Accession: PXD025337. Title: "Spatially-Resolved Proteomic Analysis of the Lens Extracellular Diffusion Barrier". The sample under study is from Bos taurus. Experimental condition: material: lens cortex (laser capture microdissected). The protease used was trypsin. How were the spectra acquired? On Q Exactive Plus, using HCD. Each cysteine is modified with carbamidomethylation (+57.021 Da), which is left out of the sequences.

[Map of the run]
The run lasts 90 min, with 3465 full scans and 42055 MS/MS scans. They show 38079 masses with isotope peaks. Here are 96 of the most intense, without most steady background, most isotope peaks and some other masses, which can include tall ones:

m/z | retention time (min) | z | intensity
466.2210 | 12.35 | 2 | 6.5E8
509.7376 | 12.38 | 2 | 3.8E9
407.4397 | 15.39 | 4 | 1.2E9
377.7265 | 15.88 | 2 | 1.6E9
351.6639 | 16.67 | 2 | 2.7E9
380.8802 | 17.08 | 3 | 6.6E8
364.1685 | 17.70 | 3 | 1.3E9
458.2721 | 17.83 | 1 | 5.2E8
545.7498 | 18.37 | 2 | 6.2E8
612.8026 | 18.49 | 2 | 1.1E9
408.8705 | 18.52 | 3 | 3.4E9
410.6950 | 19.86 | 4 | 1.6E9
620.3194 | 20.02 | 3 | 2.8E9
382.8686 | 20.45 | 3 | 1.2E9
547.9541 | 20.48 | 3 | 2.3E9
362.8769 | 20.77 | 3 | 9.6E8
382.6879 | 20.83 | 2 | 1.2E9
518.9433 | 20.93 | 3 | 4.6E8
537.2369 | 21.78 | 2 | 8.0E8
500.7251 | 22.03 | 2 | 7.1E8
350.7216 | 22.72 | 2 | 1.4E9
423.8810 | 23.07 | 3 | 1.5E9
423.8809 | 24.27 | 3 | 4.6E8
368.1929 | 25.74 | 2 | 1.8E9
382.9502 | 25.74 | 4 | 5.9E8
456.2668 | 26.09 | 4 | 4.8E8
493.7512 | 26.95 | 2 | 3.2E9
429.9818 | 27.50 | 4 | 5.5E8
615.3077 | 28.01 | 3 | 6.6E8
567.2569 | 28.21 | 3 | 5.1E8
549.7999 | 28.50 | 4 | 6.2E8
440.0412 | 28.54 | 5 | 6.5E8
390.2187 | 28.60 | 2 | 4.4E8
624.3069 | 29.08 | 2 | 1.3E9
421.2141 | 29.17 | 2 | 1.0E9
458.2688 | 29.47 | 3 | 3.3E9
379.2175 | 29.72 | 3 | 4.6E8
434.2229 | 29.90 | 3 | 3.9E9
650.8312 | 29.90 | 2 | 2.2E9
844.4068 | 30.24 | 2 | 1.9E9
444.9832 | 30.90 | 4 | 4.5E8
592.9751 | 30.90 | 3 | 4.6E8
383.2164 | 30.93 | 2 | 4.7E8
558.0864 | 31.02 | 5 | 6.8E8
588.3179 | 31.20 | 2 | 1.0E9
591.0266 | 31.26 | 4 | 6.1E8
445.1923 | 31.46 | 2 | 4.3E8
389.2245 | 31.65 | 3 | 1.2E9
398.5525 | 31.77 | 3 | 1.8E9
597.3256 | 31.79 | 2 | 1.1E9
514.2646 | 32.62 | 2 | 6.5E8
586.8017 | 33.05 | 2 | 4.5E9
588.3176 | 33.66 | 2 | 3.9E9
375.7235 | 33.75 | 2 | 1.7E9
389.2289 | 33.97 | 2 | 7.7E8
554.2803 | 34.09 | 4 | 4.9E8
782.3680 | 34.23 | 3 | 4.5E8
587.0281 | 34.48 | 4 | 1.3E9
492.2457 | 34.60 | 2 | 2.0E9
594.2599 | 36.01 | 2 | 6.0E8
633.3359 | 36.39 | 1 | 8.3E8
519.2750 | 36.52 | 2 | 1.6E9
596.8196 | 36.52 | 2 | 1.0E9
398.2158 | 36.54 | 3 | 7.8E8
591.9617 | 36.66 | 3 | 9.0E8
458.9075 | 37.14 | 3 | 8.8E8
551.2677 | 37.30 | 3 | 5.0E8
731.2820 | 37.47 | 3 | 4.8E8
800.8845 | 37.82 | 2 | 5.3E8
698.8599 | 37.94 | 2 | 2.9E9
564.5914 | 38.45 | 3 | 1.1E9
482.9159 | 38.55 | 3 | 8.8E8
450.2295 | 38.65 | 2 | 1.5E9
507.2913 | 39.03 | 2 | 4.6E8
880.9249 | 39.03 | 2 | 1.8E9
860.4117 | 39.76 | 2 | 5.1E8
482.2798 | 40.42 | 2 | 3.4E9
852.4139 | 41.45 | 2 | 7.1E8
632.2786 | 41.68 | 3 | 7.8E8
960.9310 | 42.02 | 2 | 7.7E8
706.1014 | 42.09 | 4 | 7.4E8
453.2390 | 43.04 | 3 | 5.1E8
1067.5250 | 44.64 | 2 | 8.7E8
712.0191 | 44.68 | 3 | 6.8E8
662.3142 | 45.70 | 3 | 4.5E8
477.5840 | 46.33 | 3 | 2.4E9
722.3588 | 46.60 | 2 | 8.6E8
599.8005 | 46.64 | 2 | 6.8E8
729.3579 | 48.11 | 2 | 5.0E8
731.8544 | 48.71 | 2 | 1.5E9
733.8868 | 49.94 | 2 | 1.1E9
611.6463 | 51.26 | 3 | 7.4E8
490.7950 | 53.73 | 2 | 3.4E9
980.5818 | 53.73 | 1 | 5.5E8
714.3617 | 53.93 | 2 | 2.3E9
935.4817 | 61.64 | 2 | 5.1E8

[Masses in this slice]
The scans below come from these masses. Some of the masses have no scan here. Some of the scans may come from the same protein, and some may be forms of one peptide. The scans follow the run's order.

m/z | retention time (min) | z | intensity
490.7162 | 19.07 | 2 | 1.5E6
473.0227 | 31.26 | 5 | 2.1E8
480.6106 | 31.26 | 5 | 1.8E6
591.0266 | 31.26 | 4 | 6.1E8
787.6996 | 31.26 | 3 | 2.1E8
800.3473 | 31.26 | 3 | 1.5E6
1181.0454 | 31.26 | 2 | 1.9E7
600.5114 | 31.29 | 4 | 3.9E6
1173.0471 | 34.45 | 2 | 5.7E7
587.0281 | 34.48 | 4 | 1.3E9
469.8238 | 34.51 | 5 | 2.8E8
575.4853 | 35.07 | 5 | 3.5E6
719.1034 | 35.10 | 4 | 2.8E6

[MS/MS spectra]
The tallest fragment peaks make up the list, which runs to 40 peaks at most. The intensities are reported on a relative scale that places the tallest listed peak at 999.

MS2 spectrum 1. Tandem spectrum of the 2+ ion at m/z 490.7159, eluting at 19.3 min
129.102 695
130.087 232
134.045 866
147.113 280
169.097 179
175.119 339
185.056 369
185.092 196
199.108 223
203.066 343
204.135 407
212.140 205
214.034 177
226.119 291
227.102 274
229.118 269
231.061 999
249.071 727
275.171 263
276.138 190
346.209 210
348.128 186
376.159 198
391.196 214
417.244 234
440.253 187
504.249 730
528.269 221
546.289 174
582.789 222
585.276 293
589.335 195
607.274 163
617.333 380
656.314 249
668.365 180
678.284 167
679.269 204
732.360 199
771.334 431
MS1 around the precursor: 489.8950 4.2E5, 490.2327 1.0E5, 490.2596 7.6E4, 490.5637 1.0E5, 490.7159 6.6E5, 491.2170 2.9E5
ID: KM[Oxidation]EVIDDD, probability 0.99
Source protein: Beta-crystallin B2 (CRYBB2, P02522)
Peak annotations: 134.045: y1; 249.071: y2; 276.138: b2; 504.249: b4; 617.333: b5; 732.360: b6; 231.061: y2-H2O; 212.140: b2-CH4SO; 440.253: b4-CH4SO; 668.365: b6-CH4SO; 589.335: a5

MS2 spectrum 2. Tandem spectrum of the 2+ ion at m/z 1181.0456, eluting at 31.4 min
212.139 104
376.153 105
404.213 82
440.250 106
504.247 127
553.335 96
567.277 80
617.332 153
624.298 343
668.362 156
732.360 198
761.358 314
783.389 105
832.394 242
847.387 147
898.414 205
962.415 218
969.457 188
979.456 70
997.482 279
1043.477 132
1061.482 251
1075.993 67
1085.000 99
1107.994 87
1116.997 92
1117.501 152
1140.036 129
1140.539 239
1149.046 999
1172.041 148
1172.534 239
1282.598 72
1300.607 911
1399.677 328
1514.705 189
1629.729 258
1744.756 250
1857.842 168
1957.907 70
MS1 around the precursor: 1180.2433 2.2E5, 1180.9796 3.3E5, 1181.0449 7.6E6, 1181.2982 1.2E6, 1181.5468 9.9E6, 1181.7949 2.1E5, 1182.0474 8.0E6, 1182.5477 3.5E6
Compared with scan 1, the neutral mass is about 1380.66 Da heavier. The peaks in common include scan 1's b4, b5 and b6. Moved by the same mass: scan 1's y1 to 1514.705 (y13 here), y2 to 1629.729 (y14 here).
ID: KM[Oxidation]EVIDDDVPSFHAHGYQEK, probability 0.99
Source protein: Beta-crystallin B2 (CRYBB2, P02522)
Peak annotations: 404.213: y3; 567.277: y4; 624.298: y5; 761.358: y6; 832.394: y7; 969.457: y8; 1300.607: y11; 1399.677: y12; 1514.705: y13; 1629.729: y14; 1744.756: y15; 1857.842: y16; 1116.997: y19²⁺; 504.247: b4; 617.332: b5; 732.360: b6; 847.387: b7; 962.415: b8; 1061.482: b9; 1043.477: b18²⁺; 1107.994: b19²⁺; 1282.598: y11-H2O; 1085.000: y19-CH4SO²⁺; 212.139: b2-CH4SO; 440.250: b4-CH4SO; 553.335: b5-CH4SO; 668.362: b6-CH4SO; 783.389: b7-CH4SO; 898.414: b8-CH4SO; 997.482: b9-CH4SO; 1149.046: prec-CH4SO²⁺; 1172.041: prec-H2O²⁺; 1172.534: prec-NH3²⁺; 376.153: int(M[Oxidation]EV); 1117.501: y19²⁺ iso1

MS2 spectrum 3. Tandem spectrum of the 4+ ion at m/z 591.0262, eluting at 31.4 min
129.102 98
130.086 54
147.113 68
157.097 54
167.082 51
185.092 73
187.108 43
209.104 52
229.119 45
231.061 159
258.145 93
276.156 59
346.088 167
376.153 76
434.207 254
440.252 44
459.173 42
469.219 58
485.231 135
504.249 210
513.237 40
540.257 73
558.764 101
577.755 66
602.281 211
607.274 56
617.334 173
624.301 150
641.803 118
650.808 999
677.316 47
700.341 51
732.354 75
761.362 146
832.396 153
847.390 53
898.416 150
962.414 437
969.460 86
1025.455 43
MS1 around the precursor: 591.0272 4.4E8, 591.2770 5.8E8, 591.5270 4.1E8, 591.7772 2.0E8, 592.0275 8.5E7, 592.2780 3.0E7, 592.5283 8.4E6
Same neutral mass as scan 2, at another charge and at about the same time. Shared peaks include scan 2's b5, b6, b7, b8, y5, y6, y7 and y8.
ID: KM[Oxidation]EVIDDDVPSFHAHGYQEK, probability 0.99
Source protein: Beta-crystallin B2 (CRYBB2, P02522)
Peak annotations: 147.113: y1; 276.156: y2; 624.301: y5; 761.362: y6; 832.396: y7; 969.460: y8; 485.231: y8²⁺; 558.764: y9²⁺; 602.281: y10²⁺; 650.808: y11²⁺; 434.207: y11³⁺; 700.341: y12²⁺; 504.249: b4; 617.334: b5; 732.354: b6; 847.390: b7; 962.414: b8; 129.102: y1-H2O; 130.086: y1-NH3; 258.145: y2-H2O; 607.274: y5-NH3; 641.803: y11-H2O²⁺; 440.252: b4-CH4SO; 898.416: b8-CH4SO; 157.097: int(PS-CO); 167.082: int(PS-H2O); 185.092: int(PS); 209.104: int(HA); 229.119: int(EV); 231.061: int(DD); 346.088: int(DDD); 376.153: int(M[Oxidation]EV); 459.173: int(IDDD); 469.219: int(PSFH); 540.257: int(PSFHA); 677.316: int(PSFHAH)

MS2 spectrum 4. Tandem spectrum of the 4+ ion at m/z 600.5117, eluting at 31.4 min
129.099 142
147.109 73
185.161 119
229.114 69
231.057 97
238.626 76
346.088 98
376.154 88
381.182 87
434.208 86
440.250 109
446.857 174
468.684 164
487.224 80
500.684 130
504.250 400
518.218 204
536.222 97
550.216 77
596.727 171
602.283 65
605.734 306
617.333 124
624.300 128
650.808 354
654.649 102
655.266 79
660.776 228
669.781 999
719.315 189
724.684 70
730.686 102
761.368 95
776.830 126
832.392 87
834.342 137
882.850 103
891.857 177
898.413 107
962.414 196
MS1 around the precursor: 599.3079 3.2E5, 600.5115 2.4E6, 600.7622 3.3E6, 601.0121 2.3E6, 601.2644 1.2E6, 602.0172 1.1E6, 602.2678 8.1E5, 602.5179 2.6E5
Relative to scan 2, this peptide measures about 37.94 Da heavier. The peaks in common include that scan's b4, b5, y5 and y7.
ID: KM[Oxidation]EVIDDDVPSFHAHGYQEK + a calcium ion in place of two protons (+37.947 Da) (site open), probability 0.90
Source protein: Beta-crystallin B2 (CRYBB2, P02522)
Peak annotations: 624.300: y5; 381.182: y6²⁺; 832.392: y7; 602.283: y10²⁺; 650.808: y11²⁺; 434.208: y11³⁺; 776.830: y13²⁺; 518.218: y13³⁺; 834.342: y14²⁺; 891.857: y15²⁺; 504.250: b4; 617.333: b5; 500.684: b8²⁺; 550.216: b9²⁺; 882.850: y15-H2O²⁺; 440.250: b4-CH4SO; 487.224: b4-NH3; 376.154: int(M[Oxidation]EV)

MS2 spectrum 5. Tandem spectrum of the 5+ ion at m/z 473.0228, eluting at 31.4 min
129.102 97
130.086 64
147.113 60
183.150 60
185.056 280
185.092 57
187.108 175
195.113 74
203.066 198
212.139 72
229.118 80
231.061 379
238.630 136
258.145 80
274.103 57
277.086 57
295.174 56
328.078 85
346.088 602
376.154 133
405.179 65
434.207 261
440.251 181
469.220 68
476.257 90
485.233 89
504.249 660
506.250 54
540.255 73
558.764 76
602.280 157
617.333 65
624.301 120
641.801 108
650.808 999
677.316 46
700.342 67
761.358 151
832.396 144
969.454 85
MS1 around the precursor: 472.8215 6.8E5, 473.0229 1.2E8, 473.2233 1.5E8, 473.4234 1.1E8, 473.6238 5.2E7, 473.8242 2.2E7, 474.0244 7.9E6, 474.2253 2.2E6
The same neutral mass as scan 2, in a different charge state and at about the same time. Recurring here: scan 2's b4, b5, y5, y6, y7 and y8.
ID: KM[Oxidation]EVIDDDVPSFHAHGYQEK, probability 0.99
Source protein: Beta-crystallin B2 (CRYBB2, P02522)
Peak annotations: 147.113: y1; 624.301: y5; 761.358: y6; 832.396: y7; 969.454: y8; 485.233: y8²⁺; 558.764: y9²⁺; 602.280: y10²⁺; 650.808: y11²⁺; 434.207: y11³⁺; 700.342: y12²⁺; 405.179: b3; 504.249: b4; 617.333: b5; 129.102: y1-H2O; 130.086: y1-NH3; 258.145: y2-H2O; 641.801: y11-H2O²⁺; 212.139: b2-CH4SO; 440.251: b4-CH4SO; 476.257: a4; 185.092: int(PS); 203.066: int(DD-CO); 229.118: int(EV); 231.061: int(DD); 277.086: int(M[Oxidation]E); 346.088: int(DDD); 376.154: int(M[Oxidation]EV); 469.220: int(PSFH); 540.255: int(PSFHA); 677.316: int(PSFHAH)

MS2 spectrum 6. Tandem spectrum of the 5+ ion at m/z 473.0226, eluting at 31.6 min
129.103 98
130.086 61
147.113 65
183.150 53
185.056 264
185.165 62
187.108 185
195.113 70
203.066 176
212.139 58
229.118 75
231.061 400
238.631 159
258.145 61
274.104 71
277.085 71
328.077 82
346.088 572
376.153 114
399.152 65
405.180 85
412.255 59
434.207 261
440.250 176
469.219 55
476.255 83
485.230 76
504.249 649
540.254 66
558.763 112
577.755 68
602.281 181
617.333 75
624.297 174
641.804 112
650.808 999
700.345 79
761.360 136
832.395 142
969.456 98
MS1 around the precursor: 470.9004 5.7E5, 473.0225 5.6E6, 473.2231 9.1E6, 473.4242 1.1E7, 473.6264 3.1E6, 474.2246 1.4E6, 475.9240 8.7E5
Same neutral mass as scan 2, at another charge and at about the same time. Shared peaks include scan 2's b4, b5, y5, y6, y7 and y8.
ID: KM[Oxidation]EVIDDDVPSFHAHGYQEK, probability 0.99
Source protein: Beta-crystallin B2 (CRYBB2, P02522)
Peak annotations: 147.113: y1; 624.297: y5; 761.360: y6; 832.395: y7; 969.456: y8; 485.230: y8²⁺; 558.763: y9²⁺; 602.281: y10²⁺; 650.808: y11²⁺; 434.207: y11³⁺; 700.345: y12²⁺; 405.180: b3; 504.249: b4; 617.333: b5; 129.103: y1-H2O; 130.086: y1-NH3; 258.145: y2-H2O; 641.804: y11-H2O²⁺; 212.139: b2-CH4SO; 440.250: b4-CH4SO; 476.255: a4; 203.066: int(DD-CO); 229.118: int(EV); 231.061: int(DD); 277.085: int(M[Oxidation]E); 346.088: int(DDD); 376.153: int(M[Oxidation]EV); 469.219: int(PSFH); 540.254: int(PSFHA)

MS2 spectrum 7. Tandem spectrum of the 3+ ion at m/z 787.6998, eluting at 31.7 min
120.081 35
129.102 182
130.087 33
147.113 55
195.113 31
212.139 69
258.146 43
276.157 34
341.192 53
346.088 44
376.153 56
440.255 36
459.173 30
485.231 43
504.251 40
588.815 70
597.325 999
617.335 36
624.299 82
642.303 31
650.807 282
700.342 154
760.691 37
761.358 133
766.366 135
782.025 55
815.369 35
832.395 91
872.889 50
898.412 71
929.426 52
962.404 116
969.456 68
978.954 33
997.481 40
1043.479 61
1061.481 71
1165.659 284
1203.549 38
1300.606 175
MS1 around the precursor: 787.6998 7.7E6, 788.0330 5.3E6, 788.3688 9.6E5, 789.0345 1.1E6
Same neutral mass as scan 5, in a different charge state and at about the same time. The peaks in common include scan 5's y1, y5, y6, y7, y8, y8²⁺, y11²⁺ and y12²⁺.
ID: KM[Oxidation]EVIDDDVPSFHAHGYQEK, probability 0.99
Source protein: Beta-crystallin B2 (CRYBB2, P02522)
Peak annotations: 147.113: y1; 276.157: y2; 624.299: y5; 761.358: y6; 832.395: y7; 969.456: y8; 485.231: y8²⁺; 1203.549: y10; 1300.606: y11; 650.807: y11²⁺; 700.342: y12²⁺; 815.369: y14²⁺; 872.889: y15²⁺; 929.426: y16²⁺; 978.954: y17²⁺; 504.251: b4; 617.335: b5; 1061.481: b9; 1043.479: b18²⁺; 129.102: y1-H2O; 130.087: y1-NH3; 258.146: y2-H2O; 212.139: b2-CH4SO; 898.412: b8-CH4SO; 997.481: b9-CH4SO; 766.366: prec-CH4SO³⁺; 782.025: prec-NH3³⁺; 346.088: int(DDD); 376.153: int(M[Oxidation]EV); 459.173: int(IDDD); 120.081: immonium F

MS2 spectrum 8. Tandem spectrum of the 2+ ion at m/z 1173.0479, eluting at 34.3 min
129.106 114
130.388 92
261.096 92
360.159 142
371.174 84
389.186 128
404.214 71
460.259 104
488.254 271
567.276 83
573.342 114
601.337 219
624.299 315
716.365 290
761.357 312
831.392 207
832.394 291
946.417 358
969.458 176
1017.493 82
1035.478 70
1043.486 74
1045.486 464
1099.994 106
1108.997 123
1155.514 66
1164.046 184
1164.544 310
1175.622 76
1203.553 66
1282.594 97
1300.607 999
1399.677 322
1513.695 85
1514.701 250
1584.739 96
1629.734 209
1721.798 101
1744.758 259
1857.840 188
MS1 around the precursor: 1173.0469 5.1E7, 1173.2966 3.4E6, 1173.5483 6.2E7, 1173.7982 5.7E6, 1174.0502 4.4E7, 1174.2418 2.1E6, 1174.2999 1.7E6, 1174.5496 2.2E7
Against scan 3, the neutral mass is about 15.99 Da lighter. Recurring here: that scan's y5, y6, y7 and y8. Shifted by that mass: scan 3's b4 to 488.254, b5 to 601.337, b6 to 716.365, b7 to 831.392, b8 to 946.417.
ID: KMEVIDDDVPSFHAHGYQEK, probability 0.99
Source protein: Beta-crystallin B2 (CRYBB2, P02522)
Peak annotations: 404.214: y3; 567.276: y4; 624.299: y5; 761.357: y6; 832.394: y7; 969.458: y8; 1203.553: y10; 1300.607: y11; 1399.677: y12; 1514.701: y13; 1629.734: y14; 1744.758: y15; 1857.840: y16; 1043.486: y18²⁺; 1108.997: y19²⁺; 389.186: b3; 488.254: b4; 601.337: b5; 716.365: b6; 831.392: b7; 946.417: b8; 1045.486: b9; 1513.695: b13; 1584.739: b14; 1721.798: b15; 1035.478: b18²⁺; 1099.994: b19²⁺; 1282.594: y11-H2O; 371.174: b3-H2O; 460.259: a4; 573.342: a5; 1017.493: a9; 1164.046: prec-H2O²⁺; 1164.544: prec-NH3²⁺; 360.159: int(MEV)

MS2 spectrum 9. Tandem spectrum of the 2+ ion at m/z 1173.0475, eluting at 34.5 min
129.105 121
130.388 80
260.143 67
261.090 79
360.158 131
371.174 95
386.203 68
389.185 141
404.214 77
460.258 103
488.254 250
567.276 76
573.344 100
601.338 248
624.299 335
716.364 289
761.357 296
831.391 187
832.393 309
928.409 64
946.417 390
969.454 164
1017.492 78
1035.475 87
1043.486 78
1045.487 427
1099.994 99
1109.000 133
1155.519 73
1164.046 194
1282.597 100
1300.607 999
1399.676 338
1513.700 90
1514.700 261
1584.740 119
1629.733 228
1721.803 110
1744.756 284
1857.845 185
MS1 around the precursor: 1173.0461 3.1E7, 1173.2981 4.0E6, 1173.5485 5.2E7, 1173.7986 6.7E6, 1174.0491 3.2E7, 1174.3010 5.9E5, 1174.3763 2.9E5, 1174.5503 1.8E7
The same precursor as scan 8 and at about the same time. Shared peaks include that scan's y11, y12, y13, y14, y15, y16, y18²⁺ and y19²⁺.
ID: KMEVIDDDVPSFHAHGYQEK, probability 0.99
Source protein: Beta-crystallin B2 (CRYBB2, P02522)
Peak annotations: 404.214: y3; 567.276: y4; 624.299: y5; 761.357: y6; 832.393: y7; 969.454: y8; 1300.607: y11; 1399.676: y12; 1514.700: y13; 1629.733: y14; 1744.756: y15; 1857.845: y16; 1043.486: y18²⁺; 1109.000: y19²⁺; 260.143: b2; 389.185: b3; 488.254: b4; 601.338: b5; 716.364: b6; 831.391: b7; 946.417: b8; 1045.487: b9; 1513.700: b13; 1584.740: b14; 1721.803: b15; 1035.475: b18²⁺; 1099.994: b19²⁺; 386.203: y3-H2O; 1282.597: y11-H2O; 371.174: b3-H2O; 928.409: b8-H2O; 460.258: a4; 573.344: a5; 1017.492: a9; 1164.046: prec-H2O²⁺; 261.090: int(ME); 360.158: int(MEV)

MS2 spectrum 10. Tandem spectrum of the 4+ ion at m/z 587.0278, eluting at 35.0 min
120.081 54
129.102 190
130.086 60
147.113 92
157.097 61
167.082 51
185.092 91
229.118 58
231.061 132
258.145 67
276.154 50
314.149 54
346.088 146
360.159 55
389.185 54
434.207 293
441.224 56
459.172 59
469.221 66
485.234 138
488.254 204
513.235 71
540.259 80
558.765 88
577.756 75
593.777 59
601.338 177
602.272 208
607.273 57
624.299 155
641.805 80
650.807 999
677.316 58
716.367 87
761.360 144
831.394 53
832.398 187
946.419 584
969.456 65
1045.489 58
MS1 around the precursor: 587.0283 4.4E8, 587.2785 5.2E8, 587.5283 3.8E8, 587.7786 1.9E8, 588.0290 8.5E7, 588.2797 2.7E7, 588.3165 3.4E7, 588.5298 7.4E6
The same neutral mass as scan 8, at another charge. The peaks in common include scan 8's b6, b7, b8, b9, y5, y6, y7 and y8.
ID: KMEVIDDDVPSFHAHGYQEK, probability 0.99
Source protein: Beta-crystallin B2 (CRYBB2, P02522)
Peak annotations: 147.113: y1; 276.154: y2; 624.299: y5; 761.360: y6; 832.398: y7; 969.456: y8; 485.234: y8²⁺; 558.765: y9²⁺; 650.807: y11²⁺; 434.207: y11³⁺; 389.185: b3; 488.254: b4; 601.338: b5; 716.367: b6; 831.394: b7; 946.419: b8; 1045.489: b9; 129.102: y1-H2O; 130.086: y1-NH3; 258.145: y2-H2O; 607.273: y5-NH3; 641.805: y11-H2O²⁺; 157.097: int(PS-CO); 167.082: int(PS-H2O); 185.092: int(PS); 229.118: int(EV); 231.061: int(DD); 346.088: int(DDD); 360.159: int(MEV); 459.172: int(IDDD); 469.221: int(PSFH); 540.259: int(PSFHA); 677.316: int(PSFHAH); 120.081: immonium F

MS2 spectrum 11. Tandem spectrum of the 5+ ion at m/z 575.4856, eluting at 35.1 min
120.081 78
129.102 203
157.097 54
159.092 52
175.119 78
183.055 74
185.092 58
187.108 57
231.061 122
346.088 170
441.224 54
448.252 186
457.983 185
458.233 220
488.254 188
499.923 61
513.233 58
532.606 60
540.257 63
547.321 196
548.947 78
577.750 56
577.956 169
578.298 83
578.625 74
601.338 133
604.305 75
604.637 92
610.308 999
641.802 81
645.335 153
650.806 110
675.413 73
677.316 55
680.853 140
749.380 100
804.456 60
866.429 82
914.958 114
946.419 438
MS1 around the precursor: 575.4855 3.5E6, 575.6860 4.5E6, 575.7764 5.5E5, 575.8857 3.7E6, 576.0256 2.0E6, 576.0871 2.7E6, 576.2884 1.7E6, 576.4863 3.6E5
Relative to scan 10, the neutral mass is about 528.31 Da heavier. The peaks in common include that scan's b4, b5 and b8. Shifted by that mass, divided by the ion's charge: that scan's y1 to 675.413 (y6 here), y2 to 804.456 (y7 here), y8²⁺ to 749.380 (y13²⁺ here), y11²⁺ to 914.958 (y16²⁺ here), y11³⁺ to 610.308 (y16³⁺ here).
ID: KMEVIDDDVPSFHAHGYQEKVSSVR, probability 0.99
Source protein: Beta-crystallin B2 (CRYBB2, P02522)
Peak annotations: 175.119: y1; 448.252: y4; 547.321: y5; 675.413: y6; 804.456: y7; 645.335: y11²⁺; 680.853: y12²⁺; 749.380: y13²⁺; 499.923: y13³⁺; 548.947: y14³⁺; 866.429: y15²⁺; 577.956: y15³⁺; 914.958: y16²⁺; 610.308: y16³⁺; 488.254: b4; 601.338: b5; 946.419: b8; 157.097: int(PS-CO); 185.092: int(PS); 187.108: int(VS); 231.061: int(DD); 346.088: int(DDD); 540.257: int(PSFHA); 677.316: int(PSFHAH); 120.081: immonium F

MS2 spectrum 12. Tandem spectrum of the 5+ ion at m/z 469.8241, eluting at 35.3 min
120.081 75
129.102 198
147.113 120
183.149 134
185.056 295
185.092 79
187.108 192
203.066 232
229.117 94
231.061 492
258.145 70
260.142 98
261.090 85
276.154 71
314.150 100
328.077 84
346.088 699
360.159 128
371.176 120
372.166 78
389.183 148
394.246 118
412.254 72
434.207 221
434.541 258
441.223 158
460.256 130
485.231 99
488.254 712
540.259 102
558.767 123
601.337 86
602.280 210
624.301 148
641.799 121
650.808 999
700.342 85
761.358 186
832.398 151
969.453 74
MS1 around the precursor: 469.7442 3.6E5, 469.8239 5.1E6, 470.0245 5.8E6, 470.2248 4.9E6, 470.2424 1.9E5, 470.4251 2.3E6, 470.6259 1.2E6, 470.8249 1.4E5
Same neutral mass as scan 10, at another charge and at about the same time. The peaks in common include that scan's y5, y6, y7, y8, y8²⁺, y9²⁺, y11²⁺ and y11³⁺.
ID: KMEVIDDDVPSFHAHGYQEK, probability 0.99
Source protein: Beta-crystallin B2 (CRYBB2, P02522)
Peak annotations: 147.113: y1; 276.154: y2; 624.301: y5; 761.358: y6; 832.398: y7; 969.453: y8; 485.231: y8²⁺; 558.767: y9²⁺; 602.280: y10²⁺; 650.808: y11²⁺; 434.207: y11³⁺; 700.342: y12²⁺; 260.142: b2; 389.183: b3; 488.254: b4; 601.337: b5; 129.102: y1-H2O; 258.145: y2-H2O; 641.799: y11-H2O²⁺; 371.176: b3-H2O; 460.256: a4; 185.092: int(PS); 203.066: int(DD-CO); 229.117: int(EV); 231.061: int(DD); 261.090: int(ME); 346.088: int(DDD); 360.159: int(MEV); 372.166: int(SFH); 540.259: int(PSFHA); 120.081: immonium F; 434.541: y11³⁺ iso1

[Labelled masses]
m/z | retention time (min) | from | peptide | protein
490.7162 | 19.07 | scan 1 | KM[Oxidation]EVIDDD | CRYBB2
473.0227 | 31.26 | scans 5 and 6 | KM[Oxidation]EVIDDDVPSFHAHGYQEK | CRYBB2
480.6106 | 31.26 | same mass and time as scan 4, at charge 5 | KM[Oxidation]EVIDDDVPSFHAHGYQEK plus a calcium ion in place of two protons (+37.947 Da), site not determined | CRYBB2
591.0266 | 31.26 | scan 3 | KM[Oxidation]EVIDDDVPSFHAHGYQEK | CRYBB2
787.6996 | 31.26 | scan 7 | KM[Oxidation]EVIDDDVPSFHAHGYQEK | CRYBB2
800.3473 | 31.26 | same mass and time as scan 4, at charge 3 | KM[Oxidation]EVIDDDVPSFHAHGYQEK with a calcium ion in place of two protons (+37.947 Da); the site is not settled | CRYBB2
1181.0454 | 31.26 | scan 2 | KM[Oxidation]EVIDDDVPSFHAHGYQEK | CRYBB2
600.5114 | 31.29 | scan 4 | KM[Oxidation]EVIDDDVPSFHAHGYQEK with a calcium ion in place of two protons (+37.947 Da); the site is not settled | CRYBB2
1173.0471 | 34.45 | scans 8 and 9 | KMEVIDDDVPSFHAHGYQEK | CRYBB2
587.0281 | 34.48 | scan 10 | KMEVIDDDVPSFHAHGYQEK | CRYBB2
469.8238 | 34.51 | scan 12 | KMEVIDDDVPSFHAHGYQEK | CRYBB2
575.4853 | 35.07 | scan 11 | KMEVIDDDVPSFHAHGYQEKVSSVR | CRYBB2
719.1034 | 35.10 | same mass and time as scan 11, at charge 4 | KMEVIDDDVPSFHAHGYQEKVSSVR | CRYBB2

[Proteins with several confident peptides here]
- Scans 1, 2, 3, 4, 5, 6, 7, 8, 9, 10, 11 and 12: 3 peptides of Beta-crystallin B2 (CRYBB2, P02522). These scans cover residues 121-145 of its 205 residues.